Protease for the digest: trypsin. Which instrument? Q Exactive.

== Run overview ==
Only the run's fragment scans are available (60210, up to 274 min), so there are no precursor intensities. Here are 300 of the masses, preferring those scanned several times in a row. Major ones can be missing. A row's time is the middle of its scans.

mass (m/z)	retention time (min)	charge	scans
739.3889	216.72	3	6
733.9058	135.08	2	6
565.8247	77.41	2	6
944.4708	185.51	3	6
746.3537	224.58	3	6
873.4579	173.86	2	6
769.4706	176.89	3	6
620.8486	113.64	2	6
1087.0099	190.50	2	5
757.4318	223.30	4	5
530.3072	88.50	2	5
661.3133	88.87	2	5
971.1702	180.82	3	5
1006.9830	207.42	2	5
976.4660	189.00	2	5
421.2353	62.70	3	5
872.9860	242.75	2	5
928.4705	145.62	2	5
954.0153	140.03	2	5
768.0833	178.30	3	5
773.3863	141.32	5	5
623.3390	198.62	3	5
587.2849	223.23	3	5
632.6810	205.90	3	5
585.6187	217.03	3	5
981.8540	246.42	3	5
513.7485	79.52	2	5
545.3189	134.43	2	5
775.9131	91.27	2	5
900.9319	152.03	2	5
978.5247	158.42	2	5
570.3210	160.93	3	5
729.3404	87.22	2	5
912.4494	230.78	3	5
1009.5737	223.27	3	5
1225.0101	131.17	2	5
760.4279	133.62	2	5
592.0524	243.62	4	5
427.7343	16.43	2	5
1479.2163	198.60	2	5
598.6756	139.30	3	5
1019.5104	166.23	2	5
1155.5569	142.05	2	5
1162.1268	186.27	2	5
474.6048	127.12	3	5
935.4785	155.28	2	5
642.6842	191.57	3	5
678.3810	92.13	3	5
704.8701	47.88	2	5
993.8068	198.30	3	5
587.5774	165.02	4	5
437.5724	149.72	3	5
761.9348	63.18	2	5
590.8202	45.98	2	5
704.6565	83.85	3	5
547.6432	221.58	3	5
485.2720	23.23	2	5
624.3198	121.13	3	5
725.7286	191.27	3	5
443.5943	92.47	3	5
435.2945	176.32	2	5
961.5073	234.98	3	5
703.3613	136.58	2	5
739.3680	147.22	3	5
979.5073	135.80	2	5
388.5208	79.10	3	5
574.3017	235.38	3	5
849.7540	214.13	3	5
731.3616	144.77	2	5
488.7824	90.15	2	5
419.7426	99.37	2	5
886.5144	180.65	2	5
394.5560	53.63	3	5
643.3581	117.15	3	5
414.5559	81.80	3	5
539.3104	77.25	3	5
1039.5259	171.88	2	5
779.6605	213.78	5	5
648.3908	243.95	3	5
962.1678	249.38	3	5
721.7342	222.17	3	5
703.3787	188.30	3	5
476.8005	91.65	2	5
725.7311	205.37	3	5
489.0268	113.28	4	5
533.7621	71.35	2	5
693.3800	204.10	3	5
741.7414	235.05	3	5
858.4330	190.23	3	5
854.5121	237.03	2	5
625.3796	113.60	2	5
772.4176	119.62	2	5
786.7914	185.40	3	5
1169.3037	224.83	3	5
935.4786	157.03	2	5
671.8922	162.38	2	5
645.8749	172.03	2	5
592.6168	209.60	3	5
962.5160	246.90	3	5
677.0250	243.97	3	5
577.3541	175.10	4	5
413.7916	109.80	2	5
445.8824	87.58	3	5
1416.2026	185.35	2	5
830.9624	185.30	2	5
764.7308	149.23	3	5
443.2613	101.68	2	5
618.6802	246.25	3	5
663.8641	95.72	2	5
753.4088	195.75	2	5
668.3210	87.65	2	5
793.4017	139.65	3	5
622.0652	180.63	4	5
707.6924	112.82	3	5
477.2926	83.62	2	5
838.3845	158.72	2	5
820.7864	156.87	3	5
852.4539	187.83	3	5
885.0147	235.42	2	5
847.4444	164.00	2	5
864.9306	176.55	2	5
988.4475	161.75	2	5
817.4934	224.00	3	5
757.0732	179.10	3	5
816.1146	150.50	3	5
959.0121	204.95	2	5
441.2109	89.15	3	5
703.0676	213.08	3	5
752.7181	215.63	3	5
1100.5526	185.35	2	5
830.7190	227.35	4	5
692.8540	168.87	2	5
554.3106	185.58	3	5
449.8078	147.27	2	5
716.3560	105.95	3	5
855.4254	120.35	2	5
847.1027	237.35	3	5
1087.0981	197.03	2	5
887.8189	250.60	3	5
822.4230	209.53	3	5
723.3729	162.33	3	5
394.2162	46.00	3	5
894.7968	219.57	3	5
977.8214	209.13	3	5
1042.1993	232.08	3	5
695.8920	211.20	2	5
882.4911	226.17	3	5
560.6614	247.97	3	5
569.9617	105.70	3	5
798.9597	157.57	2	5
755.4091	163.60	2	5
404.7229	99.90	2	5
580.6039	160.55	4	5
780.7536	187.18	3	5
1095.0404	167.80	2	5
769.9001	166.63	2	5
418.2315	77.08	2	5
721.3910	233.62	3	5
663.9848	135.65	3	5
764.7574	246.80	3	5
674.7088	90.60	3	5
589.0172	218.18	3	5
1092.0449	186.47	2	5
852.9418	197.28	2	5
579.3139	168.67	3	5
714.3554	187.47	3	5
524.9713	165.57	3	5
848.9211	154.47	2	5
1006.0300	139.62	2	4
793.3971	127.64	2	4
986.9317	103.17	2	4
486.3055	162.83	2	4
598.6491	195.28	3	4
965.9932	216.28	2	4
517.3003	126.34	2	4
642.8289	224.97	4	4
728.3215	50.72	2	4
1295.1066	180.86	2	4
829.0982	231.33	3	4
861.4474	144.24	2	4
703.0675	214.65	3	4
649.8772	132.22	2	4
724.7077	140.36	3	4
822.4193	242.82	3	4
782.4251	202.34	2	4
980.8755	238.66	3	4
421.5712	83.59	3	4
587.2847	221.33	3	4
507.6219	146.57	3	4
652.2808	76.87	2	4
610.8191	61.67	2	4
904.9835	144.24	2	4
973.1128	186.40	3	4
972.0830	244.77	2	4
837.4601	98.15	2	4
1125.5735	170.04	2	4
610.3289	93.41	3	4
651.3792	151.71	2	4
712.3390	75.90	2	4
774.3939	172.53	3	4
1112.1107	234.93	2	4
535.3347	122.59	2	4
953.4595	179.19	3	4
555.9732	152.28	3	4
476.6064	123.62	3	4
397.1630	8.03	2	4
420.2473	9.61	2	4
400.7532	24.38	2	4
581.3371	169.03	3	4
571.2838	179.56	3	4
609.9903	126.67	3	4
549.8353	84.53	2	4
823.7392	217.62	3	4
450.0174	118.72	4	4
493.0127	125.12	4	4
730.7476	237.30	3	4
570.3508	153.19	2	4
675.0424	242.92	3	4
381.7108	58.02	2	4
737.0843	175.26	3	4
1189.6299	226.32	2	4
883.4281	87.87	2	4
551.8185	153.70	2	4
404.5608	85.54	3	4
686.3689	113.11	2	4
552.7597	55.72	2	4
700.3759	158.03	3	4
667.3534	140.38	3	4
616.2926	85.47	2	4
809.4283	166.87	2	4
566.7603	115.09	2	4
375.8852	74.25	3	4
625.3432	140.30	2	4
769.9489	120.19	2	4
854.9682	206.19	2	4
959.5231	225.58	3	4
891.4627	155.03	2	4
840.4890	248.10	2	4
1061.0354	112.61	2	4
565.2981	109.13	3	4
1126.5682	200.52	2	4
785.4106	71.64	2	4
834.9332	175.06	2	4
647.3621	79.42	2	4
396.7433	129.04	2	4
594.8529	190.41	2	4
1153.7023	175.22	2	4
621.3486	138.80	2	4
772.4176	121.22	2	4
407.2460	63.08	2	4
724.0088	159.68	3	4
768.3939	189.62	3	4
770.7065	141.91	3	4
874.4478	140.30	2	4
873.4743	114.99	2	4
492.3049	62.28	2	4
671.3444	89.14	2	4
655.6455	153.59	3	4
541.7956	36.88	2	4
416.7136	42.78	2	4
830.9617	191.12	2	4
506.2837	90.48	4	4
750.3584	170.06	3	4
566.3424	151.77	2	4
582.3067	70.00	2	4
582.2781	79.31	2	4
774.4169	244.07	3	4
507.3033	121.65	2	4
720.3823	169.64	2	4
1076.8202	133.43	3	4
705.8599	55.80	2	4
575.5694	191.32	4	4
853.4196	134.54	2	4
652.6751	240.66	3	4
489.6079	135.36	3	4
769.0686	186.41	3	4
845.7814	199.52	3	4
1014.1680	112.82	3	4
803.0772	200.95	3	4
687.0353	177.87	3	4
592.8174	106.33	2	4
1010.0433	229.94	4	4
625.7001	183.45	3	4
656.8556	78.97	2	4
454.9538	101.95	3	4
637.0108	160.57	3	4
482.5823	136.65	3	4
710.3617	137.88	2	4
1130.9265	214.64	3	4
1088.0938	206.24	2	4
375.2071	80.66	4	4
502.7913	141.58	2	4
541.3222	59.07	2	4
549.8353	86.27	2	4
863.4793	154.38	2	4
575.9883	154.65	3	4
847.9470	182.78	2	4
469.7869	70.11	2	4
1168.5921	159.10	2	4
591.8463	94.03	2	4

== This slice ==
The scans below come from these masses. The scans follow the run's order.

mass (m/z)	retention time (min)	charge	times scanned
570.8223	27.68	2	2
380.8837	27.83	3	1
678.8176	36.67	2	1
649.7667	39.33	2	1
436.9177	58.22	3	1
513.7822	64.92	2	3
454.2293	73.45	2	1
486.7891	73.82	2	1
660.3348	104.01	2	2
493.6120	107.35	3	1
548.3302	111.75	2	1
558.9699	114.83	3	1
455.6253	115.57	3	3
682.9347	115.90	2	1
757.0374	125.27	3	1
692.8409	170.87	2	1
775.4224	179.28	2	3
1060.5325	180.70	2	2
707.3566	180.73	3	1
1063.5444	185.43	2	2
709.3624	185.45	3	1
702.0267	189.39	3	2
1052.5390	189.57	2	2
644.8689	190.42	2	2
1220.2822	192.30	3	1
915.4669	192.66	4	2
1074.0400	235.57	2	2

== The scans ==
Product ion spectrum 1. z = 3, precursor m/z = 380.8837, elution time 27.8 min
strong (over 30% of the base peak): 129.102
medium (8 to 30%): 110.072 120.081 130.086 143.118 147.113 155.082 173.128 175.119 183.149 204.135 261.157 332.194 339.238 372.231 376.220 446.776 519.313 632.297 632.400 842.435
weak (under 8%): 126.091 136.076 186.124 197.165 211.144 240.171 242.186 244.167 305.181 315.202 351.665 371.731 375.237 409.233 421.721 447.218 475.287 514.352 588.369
Peptide matches:
1. LGKPIANDAGGK (prob. 0.99)
Assignments: 129.102 [y1-H2O] | 147.113 [y1] | 339.238 [int KPI] | 143.118 [a2] | 130.086 [y1-NH3] | 204.135 [y2] | 332.194 [y4] | 842.435 [y9] | 261.157 [y3] | 632.297 [y7] | 186.124 [y2-H2O] | 421.721 [y9++] | 447.218 [y5]

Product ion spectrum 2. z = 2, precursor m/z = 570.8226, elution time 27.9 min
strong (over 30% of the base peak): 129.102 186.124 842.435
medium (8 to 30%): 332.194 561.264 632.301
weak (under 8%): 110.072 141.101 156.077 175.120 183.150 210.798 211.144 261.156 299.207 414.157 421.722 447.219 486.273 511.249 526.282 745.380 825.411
The same neutral mass as scan 1, in a different charge state and at about the same time. Shared peaks include scan 1's y3, y4, y5, y7, y9 and y9++.
Peptide matches:
1. LGKPIANDAGGK (prob. 0.99)
Assignments: 129.102 [y1-H2O] | 842.435 [y9] | 186.124 [y2-H2O] | 632.301 [y7] | 332.194 [y4] | 561.264 [y6] | 421.722 [y9++] | 745.380 [y8] | 183.150 [int PI-CO] | 261.156 [y3] | 447.219 [y5] | 511.249 [int PIAND] | 825.411 [y9-NH3] | 299.207 [b3] | 211.144 [int PI]

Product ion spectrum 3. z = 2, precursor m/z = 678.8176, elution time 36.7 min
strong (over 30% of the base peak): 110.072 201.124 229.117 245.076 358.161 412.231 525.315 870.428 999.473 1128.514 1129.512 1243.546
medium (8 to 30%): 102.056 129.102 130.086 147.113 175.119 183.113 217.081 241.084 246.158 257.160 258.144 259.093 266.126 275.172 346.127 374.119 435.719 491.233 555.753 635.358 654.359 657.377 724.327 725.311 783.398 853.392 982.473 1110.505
Peptide matches:
1. LDEESEELHQK (prob. 0.99)
Assignments: 870.428 [y7] | 229.117 [b2] | 412.231 [y3] | 201.124 [a2] | 1243.546 [y10] | 999.473 [y8] | 358.161 [b3] | 1129.512 [y9 13C] | 525.315 [y4] | 110.072 [imm(H)] | 1128.514 [y9] | 245.076 [int DE] | 217.081 [int ES] | 147.113 [y1] | 654.359 [y5] | 129.102 [y1-H2O] | 555.753 [y9-H2O++] | 130.086 [y1-NH3] | 783.398 [y6] | 266.126 [int HQ] | 275.172 [y2] | 258.144 [y2-NH3] | 259.093 [int EE] | 241.084 [int EE-H2O] | 491.233 [y8-H2O++] | 346.127 [int EES] | 1110.505 [y9-H2O] | 435.719 [y7++] | 257.160 [y2-H2O] | 374.119 [int DEE] | 102.056 [imm(E)]

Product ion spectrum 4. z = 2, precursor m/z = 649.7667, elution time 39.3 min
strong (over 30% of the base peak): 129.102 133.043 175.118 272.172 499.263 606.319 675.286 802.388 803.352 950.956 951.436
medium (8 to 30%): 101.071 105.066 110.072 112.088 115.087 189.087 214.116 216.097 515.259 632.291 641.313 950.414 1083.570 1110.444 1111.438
Peptide matches:
1. TSC(+57.02)FQC(+57.02)NEPR (prob. 0.99)
Assignments: 175.118 [y1] | 803.352 [y6] | 272.172 [y2] | 133.043 [imm(C(cam))] | 675.286 [y5] | 950.414 [y7] | 189.087 [b2] | 101.071 [imm(Q)] | 1110.444 [y8] | 515.259 [y4] | 112.088 [imm(R-NH3)]

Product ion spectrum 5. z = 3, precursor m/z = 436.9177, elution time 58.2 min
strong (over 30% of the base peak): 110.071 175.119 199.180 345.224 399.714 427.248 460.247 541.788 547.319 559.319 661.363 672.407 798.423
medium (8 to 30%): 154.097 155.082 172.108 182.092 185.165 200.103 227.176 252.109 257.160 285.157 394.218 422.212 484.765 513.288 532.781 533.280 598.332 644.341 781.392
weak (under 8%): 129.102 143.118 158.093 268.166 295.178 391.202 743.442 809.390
Peptide matches:
1. LLGGGLHNSSVVR (prob. 0.99)
Assignments: 661.363 [y6] | 541.788 [y11++] | 199.180 [a2] | 110.071 [imm(H)] | 798.423 [y7] | 399.714 [y7++] | 175.119 [y1] | 547.319 [y5] | 257.160 [y2-NH3] | 598.332 [y12++] | 533.280 [y11-NH3++] | 644.341 [y6-NH3] | 422.212 [int GLHN] | 227.176 [b2] | 252.109 [int HN] | 532.781 [y11-H2O++] | 781.392 [y7-NH3] | 484.765 [y9++] | 285.157 [int LGGG] | 158.093 [y1-NH3] | 391.202 [y7-NH3++]

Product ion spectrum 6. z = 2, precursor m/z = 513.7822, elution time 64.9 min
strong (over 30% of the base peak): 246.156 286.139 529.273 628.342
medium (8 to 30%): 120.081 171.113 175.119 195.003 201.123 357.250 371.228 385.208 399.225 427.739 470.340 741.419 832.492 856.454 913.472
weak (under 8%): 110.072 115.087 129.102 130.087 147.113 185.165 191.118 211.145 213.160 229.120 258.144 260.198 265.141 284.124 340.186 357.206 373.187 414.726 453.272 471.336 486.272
Peptide matches:
1. LGDIVPADAR (prob. 0.99)
Assignments: 529.273 [y5] | 286.139 [b3] | 246.156 [y2] | 628.342 [y6] | 371.228 [a4] | 913.472 [y9] | 385.208 [int GDIV] | 741.419 [y7] | 856.454 [y8] | 201.123 [int DI-CO] | 175.119 [y1] | 171.113 [b2] | 399.225 [b4] | 213.160 [int IV] | 265.141 [y5++] | 185.165 [int IV-CO] | 229.120 [int DI] | 284.124 [int PAD] | 258.144 [a3]

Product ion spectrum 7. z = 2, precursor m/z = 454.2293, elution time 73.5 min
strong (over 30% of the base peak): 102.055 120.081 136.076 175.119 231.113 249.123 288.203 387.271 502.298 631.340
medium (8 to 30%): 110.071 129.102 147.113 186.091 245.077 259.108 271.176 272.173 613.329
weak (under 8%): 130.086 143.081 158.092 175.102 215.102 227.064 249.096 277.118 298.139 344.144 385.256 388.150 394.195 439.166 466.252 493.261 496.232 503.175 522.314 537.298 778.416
Peptide matches:
1. EFEDVIR (prob. 0.99)
Assignments: 120.081 [imm(F)] | 631.340 [y5] | 502.298 [y4] | 175.119 [y1] | 288.203 [y2] | 387.271 [y3] | 249.123 [a2] | 102.055 [a1] | 613.329 [y5-H2O] | 259.108 [b2-H2O] | 271.176 [y2-NH3] | 245.077 [int ED] | 778.416 [y6] | 277.118 [b2] | 503.175 [b4-H2O] | 227.064 [int ED-H2O] | 344.144 [int EDV] | 158.092 [y1-NH3] | 388.150 [b3-H2O] | 215.102 [int DV]

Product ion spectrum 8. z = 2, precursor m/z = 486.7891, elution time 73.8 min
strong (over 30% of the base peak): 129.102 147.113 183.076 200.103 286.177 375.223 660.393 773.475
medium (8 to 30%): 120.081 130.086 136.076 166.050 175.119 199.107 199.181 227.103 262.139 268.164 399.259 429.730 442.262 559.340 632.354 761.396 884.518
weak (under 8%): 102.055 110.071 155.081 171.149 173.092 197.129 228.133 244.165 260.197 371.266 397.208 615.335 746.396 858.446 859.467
Peptide matches:
1. AQITAIIDK (prob. 0.45)
2. AQITALIDK (prob. 0.45)
These differ only by I and L, which have the same mass.
Assignments for the first candidate: 200.103 [b2] | 660.393 [y6] | 773.475 [y7] | 129.102 [y1-H2O] | 183.076 [b2-NH3] | 375.223 [y3] | 147.113 [y1] | 286.177 [int ITA] | 262.139 [y2] | 268.164 [int ITA-H2O] | 399.259 [int ITAI] | 130.086 [y1-NH3] | 559.340 [y5] | 442.262 [y8-H2O++] | 173.092 [int TA] | 155.081 [int TA-H2O] | 397.208 [b4-NH3]

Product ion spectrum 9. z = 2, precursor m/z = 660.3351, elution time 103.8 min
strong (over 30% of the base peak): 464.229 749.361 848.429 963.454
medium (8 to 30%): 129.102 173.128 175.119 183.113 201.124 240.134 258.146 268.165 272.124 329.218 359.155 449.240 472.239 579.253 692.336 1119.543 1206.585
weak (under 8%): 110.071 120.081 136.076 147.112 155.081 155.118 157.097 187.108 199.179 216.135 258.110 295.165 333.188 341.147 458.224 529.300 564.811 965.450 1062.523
Peptide matches:
1. LSGVDVGIDMGTR (prob. 0.99)
Assignments: 749.361 [y7] | 963.454 [y9] | 848.429 [y8] | 464.229 [y4] | 240.134 [b3-H2O] | 1119.543 [y11] | 129.102 [int GV-CO] | 579.253 [y5] | 173.128 [a2] | 201.124 [b2] | 1206.585 [y12] | 359.155 [int SGVD] | 272.124 [int GVD] | 258.146 [b3] | 175.119 [y1] | 692.336 [y6] | 472.239 [b5] | 183.113 [b2-H2O] | 1062.523 [y10] | 157.097 [int GV] | 333.188 [y3]

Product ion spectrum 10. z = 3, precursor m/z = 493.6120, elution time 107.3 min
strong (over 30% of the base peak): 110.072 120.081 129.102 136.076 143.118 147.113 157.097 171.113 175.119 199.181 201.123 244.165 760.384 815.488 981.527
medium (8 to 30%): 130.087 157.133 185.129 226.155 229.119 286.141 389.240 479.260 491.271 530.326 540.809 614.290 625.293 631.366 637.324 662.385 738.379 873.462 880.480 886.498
Peptide matches:
1. LGVEVTSAHDLLPK (prob. 0.90)
Assignments: 244.165 [y2] | 171.113 [b2] | 129.102 [y1-H2O] | 143.118 [a2] | 147.113 [y1] | 981.527 [y9] | 110.072 [imm(H)] | 286.141 [int GVE] | 880.480 [y8] | 130.087 [y1-NH3] | 540.809 [y10++] | 479.260 [int HDLL] | 226.155 [y2-H2O] | 491.271 [y9++]

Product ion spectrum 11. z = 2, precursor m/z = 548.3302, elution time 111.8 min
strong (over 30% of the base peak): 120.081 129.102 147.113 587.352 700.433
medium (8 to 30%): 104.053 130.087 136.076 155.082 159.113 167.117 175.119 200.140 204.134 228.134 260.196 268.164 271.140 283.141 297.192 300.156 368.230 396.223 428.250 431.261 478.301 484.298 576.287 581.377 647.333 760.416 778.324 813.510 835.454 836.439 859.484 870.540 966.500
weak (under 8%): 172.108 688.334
Peptide matches:
1. AGPGILGVNLGK (prob. 0.99)
Assignments: 129.102 [y1-H2O] | 700.433 [y7] | 587.352 [y6] | 147.113 [y1] | 130.087 [y1-NH3] | 870.540 [y9] | 268.164 [int PGI] | 204.134 [y2] | 484.298 [y10++] | 283.141 [b4] | 368.230 [a5] | 431.261 [y4] | 396.223 [b5] | 813.510 [y8] | 271.140 [int GVN]
Apparently also in the isolation window: KMELDAFLK/2 at m/z 547.80, with 260.196 [y2] | 478.301 [y4] | 688.334 [b6] | 835.454 [y7] | 966.500 [y8]

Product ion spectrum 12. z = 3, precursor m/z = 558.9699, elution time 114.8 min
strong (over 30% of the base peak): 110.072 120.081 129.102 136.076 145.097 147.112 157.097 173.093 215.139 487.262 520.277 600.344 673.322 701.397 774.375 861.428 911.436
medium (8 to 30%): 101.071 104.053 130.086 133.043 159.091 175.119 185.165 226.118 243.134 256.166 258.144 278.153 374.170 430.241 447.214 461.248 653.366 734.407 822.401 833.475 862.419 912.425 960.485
Peptide matches:
1. LEENDKLVLTPFEK (prob. 0.90)
Assignments: 129.102 [y1-H2O] | 520.277 [y4] | 120.081 [imm(F)] | 215.139 [a2] | 147.112 [y1] | 243.134 [b2] | 833.475 [y7] | 734.407 [y6] | 130.086 [y1-NH3] | 258.144 [y2-H2O] | 374.170 [int PFE]

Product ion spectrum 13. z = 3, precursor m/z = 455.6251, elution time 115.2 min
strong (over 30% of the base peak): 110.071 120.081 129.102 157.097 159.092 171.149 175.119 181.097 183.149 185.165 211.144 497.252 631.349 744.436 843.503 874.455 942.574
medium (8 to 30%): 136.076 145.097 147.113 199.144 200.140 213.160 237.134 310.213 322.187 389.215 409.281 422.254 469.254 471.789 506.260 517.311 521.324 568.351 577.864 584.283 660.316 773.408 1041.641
Peptide matches:
1. LPIVVVINKVDR (prob. 0.99)
Assignments: 183.149 [a2] | 744.436 [y6] | 175.119 [y1] | 631.349 [y5] | 211.144 [b2] | 942.574 [y8] | 843.503 [y7] | 310.213 [int PIV] | 521.324 [y9++] | 409.281 [int PIVV] | 471.789 [y8++] | 389.215 [y3] | 422.254 [y7++] | 1041.641 [y9] | 517.311 [y4] | 577.864 [y10++]

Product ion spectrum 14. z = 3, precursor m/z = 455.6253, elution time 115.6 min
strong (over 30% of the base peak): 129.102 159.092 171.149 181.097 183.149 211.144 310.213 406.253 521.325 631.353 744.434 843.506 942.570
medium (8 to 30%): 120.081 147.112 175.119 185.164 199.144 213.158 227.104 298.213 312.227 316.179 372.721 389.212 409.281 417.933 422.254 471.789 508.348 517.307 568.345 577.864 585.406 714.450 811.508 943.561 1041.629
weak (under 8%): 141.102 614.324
Same precursor as scan 13 and at about the same time. Recurring here: scan 13's y6, y7, y7++, y8, y8++, y9, y9++ and y10++.
Peptide matches:
1. LPIVVVINKVDR (prob. 0.99)
Assignments: 183.149 [a2] | 744.434 [y6] | 843.506 [y7] | 211.144 [b2] | 631.353 [y5] | 521.325 [y9++] | 942.570 [y8] | 310.213 [int PIV] | 171.149 [int VV-CO] | 175.119 [y1] | 422.254 [y7++] | 199.144 [int VV] | 1041.629 [y9] | 213.158 [int IV] | 471.789 [y8++] | 185.164 [int IV-CO] | 417.933 [y11+++] | 389.212 [y3] | 409.281 [int PIVV] | 517.307 [y4] | 577.864 [y10++] | 372.721 [y6++] | 298.213 [int VVV] | 508.348 [int PIVVV] | 316.179 [y5++] | 312.227 [int IVV] | 614.324 [y5-NH3]

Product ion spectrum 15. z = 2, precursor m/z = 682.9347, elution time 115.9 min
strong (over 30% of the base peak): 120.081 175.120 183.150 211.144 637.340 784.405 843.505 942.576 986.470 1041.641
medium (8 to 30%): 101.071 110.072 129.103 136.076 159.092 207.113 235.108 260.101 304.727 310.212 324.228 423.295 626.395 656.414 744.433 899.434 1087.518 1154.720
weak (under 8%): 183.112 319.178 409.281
The same neutral mass as scan 14, at another charge and at about the same time. Recurring here: scan 14's b2, y1, y6, y7, y8 and y9.
Peptide matches:
1. LPIVVVINKVDR (prob. 0.99)
Assignments: 942.576 [y8] | 211.144 [b2] | 1041.641 [y9] | 843.505 [y7] | 175.120 [y1] | 183.150 [a2] | 310.212 [int PIV] | 744.433 [y6] | 626.395 [y11++] | 1154.720 [y10] | 324.228 [b3] | 423.295 [b4] | 409.281 [int PIVV]

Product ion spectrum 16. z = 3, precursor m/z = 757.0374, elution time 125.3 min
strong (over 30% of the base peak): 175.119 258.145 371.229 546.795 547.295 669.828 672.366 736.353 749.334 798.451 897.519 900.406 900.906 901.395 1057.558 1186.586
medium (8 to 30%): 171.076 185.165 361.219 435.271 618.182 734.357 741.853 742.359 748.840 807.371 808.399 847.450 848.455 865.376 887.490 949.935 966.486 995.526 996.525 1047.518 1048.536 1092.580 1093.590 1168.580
Peptide matches:
1. SGILVADMSSNFC(+57.02)SKPVDVSR (prob. 0.99)
Assignments: 258.145 [b3] | 672.366 [y6] | 900.906 [y16++ 13C] | 900.406 [y16++] | 371.229 [b4] | 175.119 [y1] | 1047.518 [y9] | 361.219 [y3] | 742.359 [y13++ 13C] | 741.853 [y13++] | 887.490 [y8] | 807.371 [y14++] | 949.935 [y17++]

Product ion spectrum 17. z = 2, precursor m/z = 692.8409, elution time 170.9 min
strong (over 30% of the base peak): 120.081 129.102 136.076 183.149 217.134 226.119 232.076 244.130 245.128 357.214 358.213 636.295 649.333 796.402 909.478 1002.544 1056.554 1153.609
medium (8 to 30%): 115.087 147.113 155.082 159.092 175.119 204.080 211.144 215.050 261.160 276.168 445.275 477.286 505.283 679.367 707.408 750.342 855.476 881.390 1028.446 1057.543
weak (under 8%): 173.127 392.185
Peptide matches:
1. AC(+57.02)PFLFPFETR (prob. 0.99)
Assignments: 1153.609 [y9] | 649.333 [y5] | 796.402 [y6] | 909.478 [y7] | 358.213 [int PFL] | 232.076 [b2] | 120.081 [imm(F)] | 1056.554 [y8] | 175.119 [y1] | 204.080 [a2] | 276.168 [y2] | 505.283 [int PFLF]

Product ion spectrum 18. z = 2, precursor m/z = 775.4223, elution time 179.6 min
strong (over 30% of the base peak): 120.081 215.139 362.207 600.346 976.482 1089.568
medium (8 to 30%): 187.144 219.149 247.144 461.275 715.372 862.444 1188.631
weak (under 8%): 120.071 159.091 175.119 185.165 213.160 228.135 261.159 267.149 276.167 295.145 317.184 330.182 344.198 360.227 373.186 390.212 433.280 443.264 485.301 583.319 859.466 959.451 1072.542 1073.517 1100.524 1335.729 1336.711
Peptide matches:
1. TLFVINFDPINTR (prob. 0.99)
Assignments: 600.346 [y5] | 215.139 [b2] | 362.207 [b3] | 976.482 [y8] | 1089.568 [y9] | 120.081 [imm(F)] | 187.144 [a2] | 219.149 [int FV-CO] | 1188.631 [y10] | 862.444 [y7] | 461.275 [b4] | 715.372 [y6] | 247.144 [int FV] | 433.280 [a4] | 959.451 [y8-NH3] | 175.119 [y1] | 583.319 [y5-NH3] | 228.135 [int IN] | 261.159 [int LF] | 443.264 [b4-H2O] | 390.212 [y3] | 1072.542 [y9-NH3] | 344.198 [b3-H2O] | 373.186 [y3-NH3] | 360.227 [int LFV] | 213.160 [int VI] | 185.165 [int VI-CO] | 276.167 [y2]

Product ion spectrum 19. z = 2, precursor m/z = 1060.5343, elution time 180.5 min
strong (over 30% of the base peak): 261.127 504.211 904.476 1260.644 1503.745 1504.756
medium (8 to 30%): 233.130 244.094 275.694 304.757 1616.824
Peptide matches:
1. M(+15.99)LNEIGSVENIPDFIEGVK (prob. 0.90)
Assignments: 904.476 [y8] | 504.211 [b4] | 261.127 [b2] | 1260.644 [y11] | 244.094 [int NE] | 233.130 [a2]

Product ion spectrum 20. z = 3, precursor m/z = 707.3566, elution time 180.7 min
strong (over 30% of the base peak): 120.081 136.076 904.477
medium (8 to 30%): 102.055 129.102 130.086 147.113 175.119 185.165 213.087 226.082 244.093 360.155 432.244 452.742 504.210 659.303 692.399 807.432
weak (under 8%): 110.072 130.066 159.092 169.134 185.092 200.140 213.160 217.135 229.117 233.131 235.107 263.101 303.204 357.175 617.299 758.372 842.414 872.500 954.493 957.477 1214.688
Peptide matches:
1. M(+15.99)LNEIGSVENIPDFIEGVK (prob. 0.90)
Assignments: 904.477 [y8] | 120.081 [imm(F)] | 129.102 [y1-H2O] | 147.113 [y1] | 452.742 [y8++] | 360.155 [int PDF] | 244.093 [int NE] | 102.055 [imm(E)] | 504.210 [b4] | 432.244 [y4] | 213.087 [int PD] | 659.303 [int PDFIEG] | 226.082 [int NE-H2O] | 692.399 [y6] | 807.432 [y7] | 130.086 [y1-NH3] | 263.101 [int DF] | 617.299 [b5] | 235.107 [int DF-CO] | 233.131 [a2] | 229.117 [int VE] | 842.414 [b8-H2O] | 357.175 [int LNE] | 303.204 [y3] | 185.092 [int PD-CO]

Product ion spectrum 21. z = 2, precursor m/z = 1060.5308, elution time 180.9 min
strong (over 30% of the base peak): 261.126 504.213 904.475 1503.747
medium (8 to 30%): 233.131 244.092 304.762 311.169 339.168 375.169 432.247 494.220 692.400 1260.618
The same neutral mass as scan 20, in a different charge state and at about the same time. Recurring here: scan 20's b4, y4, y6 and y8.
Peptide matches:
1. M(+15.99)LNEIGSVENIPDFIEGVK (prob. 0.90)
Assignments: 904.475 [y8] | 504.213 [b4] | 1503.747 [y14] | 261.126 [b2] | 233.131 [a2] | 244.092 [int NE] | 375.169 [b3] | 692.400 [y6] | 432.247 [y4] | 311.169 [b3-CH4SO]

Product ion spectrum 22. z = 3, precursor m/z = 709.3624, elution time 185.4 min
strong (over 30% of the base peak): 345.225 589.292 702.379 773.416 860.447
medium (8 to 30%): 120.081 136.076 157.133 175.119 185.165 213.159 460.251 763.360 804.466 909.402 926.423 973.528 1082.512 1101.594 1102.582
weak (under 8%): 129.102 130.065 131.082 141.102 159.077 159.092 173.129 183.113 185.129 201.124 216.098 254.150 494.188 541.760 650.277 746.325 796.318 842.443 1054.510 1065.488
Peptide matches:
1. LVGYNTDYVGAISAIEDGIR (prob. 0.99)
Assignments: 860.447 [y8] | 345.225 [y3] | 702.379 [y6] | 773.416 [y7] | 589.292 [y5] | 136.076 [imm(Y)] | 185.165 [a2] | 460.251 [y4] | 1101.594 [y11] | 175.119 [y1] | 973.528 [y9] | 157.133 [int AI-CO] | 926.423 [b8] | 213.159 [b2] | 763.360 [b7] | 909.402 [b8-NH3] | 1082.512 [b10] | 159.077 [int SA] | 842.443 [y8-H2O] | 183.113 [int IS-H2O] | 185.129 [int AI] | 1065.488 [b10-NH3] | 216.098 [int NT] | 173.129 [int IS-CO] | 201.124 [int IS] | 131.082 [int SA-CO] | 494.188 [int YNTD]

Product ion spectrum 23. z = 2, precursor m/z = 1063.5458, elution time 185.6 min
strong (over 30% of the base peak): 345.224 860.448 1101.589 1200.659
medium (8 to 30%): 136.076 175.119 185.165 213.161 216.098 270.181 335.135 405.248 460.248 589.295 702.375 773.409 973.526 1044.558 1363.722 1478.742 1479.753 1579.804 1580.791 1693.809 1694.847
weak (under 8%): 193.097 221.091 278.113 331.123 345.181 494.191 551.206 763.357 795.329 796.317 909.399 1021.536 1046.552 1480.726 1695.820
Same neutral mass as scan 22, at another charge and at about the same time. The peaks in common include that scan's y3, y4, y5, y6, y7, y8, y9 and y11.
Peptide matches:
1. LVGYNTDYVGAISAIEDGIR (prob. 0.99)
Assignments: 1101.589 [y11] | 345.224 [y3] | 860.448 [y8] | 1200.659 [y12] | 1363.722 [y13] | 973.526 [y9] | 1479.753 [y14 13C] | 185.165 [a2] | 1478.742 [y14] | 213.161 [b2] | 1579.804 [y15] | 1044.558 [y10] | 270.181 [b3] | 175.119 [y1] | 702.375 [y6] | 1693.809 [y16] | 589.295 [y5] | 216.098 [int NT] | 460.248 [y4] | 136.076 [imm(Y)] | 773.409 [y7] | 335.135 [int GYN] | 193.097 [int GY-CO] | 763.357 [b7] | 909.399 [b8-NH3] | 278.113 [int YN] | 494.191 [int YNTD] | 331.123 [int NTD] | 221.091 [int GY]

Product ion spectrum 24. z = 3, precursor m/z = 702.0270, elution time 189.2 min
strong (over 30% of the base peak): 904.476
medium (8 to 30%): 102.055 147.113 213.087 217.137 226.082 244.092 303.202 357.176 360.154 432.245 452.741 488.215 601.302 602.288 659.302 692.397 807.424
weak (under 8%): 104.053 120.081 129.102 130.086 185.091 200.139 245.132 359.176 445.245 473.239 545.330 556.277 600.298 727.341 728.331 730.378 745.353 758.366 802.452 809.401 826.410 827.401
Compared with scan 21, the neutral mass is about 15.99 Da lighter. Shared peaks include that scan's y4, y6 and y8. Shifted by that mass: that scan's b2 to 245.132, b3 to 359.176, b4 to 488.215.
Peptide matches:
1. MLNEIGSVENIPDFIEGVK (prob. 0.99)
Assignments: 904.476 [y8] | 452.741 [y8++] | 360.154 [int PDF] | 692.397 [y6] | 244.092 [int NE] | 488.215 [b4] | 217.137 [a2] | 807.424 [y7] | 213.087 [int PD] | 432.245 [y4] | 357.176 [int LNE] | 226.082 [int NE-H2O] | 303.202 [y3] | 102.055 [imm(E)] | 601.302 [b5] | 659.302 [int PDFIEG] | 147.113 [y1] | 359.176 [b3] | 245.132 [b2] | 129.102 [y1-H2O] | 545.330 [y5] | 473.239 [int IPDF] | 104.053 [imm(M)] | 120.081 [imm(F)] | 826.410 [b8-H2O] | 728.331 [b7-NH3] | 727.341 [b7-H2O] | 827.401 [b8-NH3] | 130.086 [y1-NH3] | 185.091 [int PD-CO] | 745.353 [b7]

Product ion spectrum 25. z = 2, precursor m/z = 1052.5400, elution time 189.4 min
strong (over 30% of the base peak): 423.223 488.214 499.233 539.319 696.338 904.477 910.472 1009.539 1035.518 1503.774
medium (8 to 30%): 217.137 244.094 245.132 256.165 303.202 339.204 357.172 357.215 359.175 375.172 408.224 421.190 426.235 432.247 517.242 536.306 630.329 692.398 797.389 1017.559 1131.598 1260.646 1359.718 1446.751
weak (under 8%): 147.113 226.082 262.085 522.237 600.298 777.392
Same neutral mass as scan 24, in a different charge state and at about the same time. The peaks in common include scan 24's b2, b3, b4, y1, y3, y4, y6 and y8.
Peptide matches:
1. MLNEIGSVENIPDFIEGVK (prob. 0.99)
Assignments: 904.477 [y8] | 1503.774 [y14] | 488.214 [b4] | 1260.646 [y11] | 359.175 [b3] | 1131.598 [y10] | 432.247 [y4] | 217.137 [a2] | 357.215 [int IGSV] | 692.398 [y6] | 245.132 [b2] | 303.202 [y3] | 1359.718 [y12] | 1017.559 [y9] | 1446.751 [y13] | 147.113 [y1]

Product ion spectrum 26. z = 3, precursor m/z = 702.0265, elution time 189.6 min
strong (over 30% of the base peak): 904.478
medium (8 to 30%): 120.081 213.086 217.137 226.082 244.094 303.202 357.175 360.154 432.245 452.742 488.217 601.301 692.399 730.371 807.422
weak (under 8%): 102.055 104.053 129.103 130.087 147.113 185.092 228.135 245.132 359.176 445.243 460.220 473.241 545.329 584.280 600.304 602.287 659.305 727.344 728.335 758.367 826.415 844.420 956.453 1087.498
The same precursor as scan 24 and at about the same time. The peaks in common include scan 24's y1, y3, y4, y5, y6, y7, y8 and y8++.
Peptide matches:
1. MLNEIGSVENIPDFIEGVK (prob. 0.99)
Assignments: 904.478 [y8] | 452.742 [y8++] | 488.217 [b4] | 217.137 [a2] | 692.399 [y6] | 244.094 [int NE] | 360.154 [int PDF] | 807.422 [y7] | 120.081 [imm(F)] | 432.245 [y4] | 213.086 [int PD] | 226.082 [int NE-H2O] | 357.175 [int LNE] | 303.202 [y3] | 601.301 [b5] | 147.113 [y1] | 659.305 [int PDFIEG] | 545.329 [y5] | 102.055 [imm(E)] | 129.103 [y1-H2O] | 727.344 [b7-H2O] | 104.053 [imm(M)] | 584.280 [b5-NH3] | 473.241 [int IPDF] | 245.132 [b2] | 728.335 [b7-NH3] | 826.415 [b8-H2O] | 359.176 [b3] | 1087.498 [b10] | 228.135 [int LN] | 185.092 [int PD-CO] | 130.087 [y1-NH3] | 460.220 [a4] | 844.420 [b8]

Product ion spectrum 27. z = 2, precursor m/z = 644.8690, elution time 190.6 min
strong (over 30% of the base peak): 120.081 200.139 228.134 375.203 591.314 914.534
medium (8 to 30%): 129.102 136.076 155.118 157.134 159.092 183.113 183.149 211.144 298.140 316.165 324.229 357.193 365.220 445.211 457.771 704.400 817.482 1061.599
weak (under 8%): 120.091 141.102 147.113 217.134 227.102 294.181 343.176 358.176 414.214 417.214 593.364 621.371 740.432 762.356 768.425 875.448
Peptide matches:
1. NLFPLLPEAFK (prob. 0.99)
Assignments: 200.139 [a2] | 591.314 [y5] | 120.081 [imm(F)] | 914.534 [y8] | 228.134 [b2] | 375.203 [b3] | 704.400 [y6] | 211.144 [int PL] | 817.482 [y7] | 298.140 [int PEA] | 129.102 [y1-H2O] | 183.149 [int PL-CO] | 457.771 [y8++] | 365.220 [y3] | 1061.599 [y9] | 324.229 [int PLL] | 357.193 [b3-H2O] | 445.211 [int PEAF] | 358.176 [b3-NH3] | 147.113 [y1] | 227.102 [int PE] | 294.181 [y2]

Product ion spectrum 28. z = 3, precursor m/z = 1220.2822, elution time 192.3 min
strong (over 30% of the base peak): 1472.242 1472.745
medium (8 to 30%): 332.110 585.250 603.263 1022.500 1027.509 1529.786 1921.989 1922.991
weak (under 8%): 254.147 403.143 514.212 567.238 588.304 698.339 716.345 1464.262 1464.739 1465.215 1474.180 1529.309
Peptide matches:
1. TDDASLIPAEQFLAQHPGPASISVSVPNLDEGNLR (prob. 0.60)
Assignments: 1472.745 [b14] | 1472.242 [y28++] | 585.250 [b6-H2O] | 603.263 [b6] | 1027.509 [y9] | 1922.991 [y19 13C] | 332.110 [b3] | 1921.989 [y19] | 403.143 [b4] | 698.339 [b7-H2O] | 588.304 [y5] | 716.345 [b7]

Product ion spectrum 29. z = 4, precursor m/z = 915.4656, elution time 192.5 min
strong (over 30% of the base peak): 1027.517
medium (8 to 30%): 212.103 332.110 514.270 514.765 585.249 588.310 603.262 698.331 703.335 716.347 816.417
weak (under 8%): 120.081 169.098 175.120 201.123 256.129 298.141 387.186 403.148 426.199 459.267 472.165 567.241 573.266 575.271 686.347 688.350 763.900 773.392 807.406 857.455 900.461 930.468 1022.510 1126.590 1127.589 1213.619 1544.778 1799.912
Peptide matches:
1. TDDASLIPAEQFLAQHPGPASISVSVPNLDEGNLR (prob. 0.90)
Assignments: 1027.517 [y9] | 514.270 [y9++] | 603.262 [b6] | 585.249 [b6-H2O] | 588.310 [y5] | 716.347 [b7] | 212.103 [int PN] | 816.417 [y7] | 703.335 [y6] | 332.110 [b3] | 698.331 [b7-H2O] | 930.468 [y8] | 1213.619 [y11] | 459.267 [y4] | 426.199 [int PAEQ] | 298.141 [int PAE] | 256.129 [int PAS] | 120.081 [imm(F)] | 403.148 [b4] | 175.120 [y1] | 688.350 [a7] | 573.266 [int PAEQF] | 169.098 [int PA] | 201.123 [int SL] | 686.347 [int PAEQFL] | 575.271 [a6] | 1127.589 [y10 13C] | 387.186 [int DASL] | 1126.590 [y10] | 472.165 [b5-H2O]

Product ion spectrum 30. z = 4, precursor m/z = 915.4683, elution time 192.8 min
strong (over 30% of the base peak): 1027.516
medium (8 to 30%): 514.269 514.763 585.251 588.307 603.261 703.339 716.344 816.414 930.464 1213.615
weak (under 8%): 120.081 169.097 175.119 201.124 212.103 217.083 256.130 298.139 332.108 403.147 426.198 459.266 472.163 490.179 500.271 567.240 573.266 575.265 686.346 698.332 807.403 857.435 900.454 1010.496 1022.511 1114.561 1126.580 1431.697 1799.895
The same precursor as scan 29 and at about the same time. The peaks in common include that scan's y5, y6, y7, y8, y9, y9++, y10 and y11.
Peptide matches:
1. TDDASLIPAEQFLAQHPGPASISVSVPNLDEGNLR (prob. 0.90)
Assignments: 1027.516 [y9] | 514.269 [y9++] | 585.251 [b6-H2O] | 716.344 [b7] | 603.261 [b6] | 588.307 [y5] | 703.339 [y6] | 1213.615 [y11] | 816.414 [y7] | 930.464 [y8] | 212.103 [int PN] | 698.332 [b7-H2O] | 332.108 [b3] | 459.266 [y4] | 426.198 [int PAEQ] | 298.139 [int PAE] | 256.130 [int PAS] | 472.163 [b5-H2O] | 573.266 [int PAEQF] | 403.147 [b4] | 686.346 [int PAEQFL] | 169.097 [int PA] | 217.083 [b2] | 490.179 [b5] | 575.265 [a6] | 1010.496 [y9-NH3] | 1126.580 [y10] | 175.119 [y1] | 201.124 [int SL] | 120.081 [imm(F)]

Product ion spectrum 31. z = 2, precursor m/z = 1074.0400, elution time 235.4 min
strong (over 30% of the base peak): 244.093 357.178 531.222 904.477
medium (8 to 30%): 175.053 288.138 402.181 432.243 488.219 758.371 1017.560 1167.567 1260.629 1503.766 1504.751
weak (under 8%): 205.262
Against scan 25, the neutral mass is about 43.00 Da heavier. Shared peaks include scan 25's y4, y8, y9 and y14. Shifted by that mass: scan 25's b2 to 288.138, b3 to 402.181, b4 to 531.222.
Peptide matches:
1. (+43.01)-MLNEIGSVENIPDFIEGVK (prob. 0.90)
Assignments: 904.477 [y8] | 531.222 [b4] | 357.178 [int LNE] | 244.093 [int NE] | 1503.766 [y14] | 175.053 [b1] | 288.138 [b2] | 432.243 [y4] | 402.181 [b3] | 1017.560 [y9]

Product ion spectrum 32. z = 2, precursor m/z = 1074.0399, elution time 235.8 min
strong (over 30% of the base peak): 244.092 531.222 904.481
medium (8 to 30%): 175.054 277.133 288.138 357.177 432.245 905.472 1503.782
Peptide matches:
1. (+43.01)-MLNEIGSVENIPDFIEGVK (prob. 0.40)
Assignments: 904.481 [y8] | 531.222 [b4] | 244.092 [int NE] | 357.177 [int LNE] | 1503.782 [y14] | 288.138 [b2] | 432.245 [y4] | 175.054 [b1]

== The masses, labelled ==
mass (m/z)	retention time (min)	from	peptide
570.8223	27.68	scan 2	LGKPIANDAGGK
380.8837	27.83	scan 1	LGKPIANDAGGK
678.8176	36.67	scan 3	LDEESEELHQK
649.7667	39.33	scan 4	TSC(+57.02)FQC(+57.02)NEPR
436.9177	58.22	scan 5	LLGGGLHNSSVVR
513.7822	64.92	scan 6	LGDIVPADAR
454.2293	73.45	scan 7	EFEDVIR
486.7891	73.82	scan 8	AQITAIIDK (I or L uncertain)
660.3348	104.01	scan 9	LSGVDVGIDMGTR
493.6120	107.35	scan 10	LGVEVTSAHDLLPK
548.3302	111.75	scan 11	AGPGILGVNLGK
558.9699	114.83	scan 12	LEENDKLVLTPFEK
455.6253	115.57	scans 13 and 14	LPIVVVINKVDR
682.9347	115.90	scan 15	LPIVVVINKVDR
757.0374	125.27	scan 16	SGILVADMSSNFC(+57.02)SKPVDVSR
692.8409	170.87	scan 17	AC(+57.02)PFLFPFETR
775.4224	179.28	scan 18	TLFVINFDPINTR
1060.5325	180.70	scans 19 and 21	M(+15.99)LNEIGSVENIPDFIEGVK
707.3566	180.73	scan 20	M(+15.99)LNEIGSVENIPDFIEGVK
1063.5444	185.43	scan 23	LVGYNTDYVGAISAIEDGIR
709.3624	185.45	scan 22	LVGYNTDYVGAISAIEDGIR
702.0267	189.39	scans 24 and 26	MLNEIGSVENIPDFIEGVK
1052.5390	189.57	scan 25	MLNEIGSVENIPDFIEGVK
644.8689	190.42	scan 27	NLFPLLPEAFK
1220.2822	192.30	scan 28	TDDASLIPAEQFLAQHPGPASISVSVPNLDEGNLR (uncertain)
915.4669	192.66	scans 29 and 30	TDDASLIPAEQFLAQHPGPASISVSVPNLDEGNLR
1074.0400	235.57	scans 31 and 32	(+43.01)-MLNEIGSVENIPDFIEGVK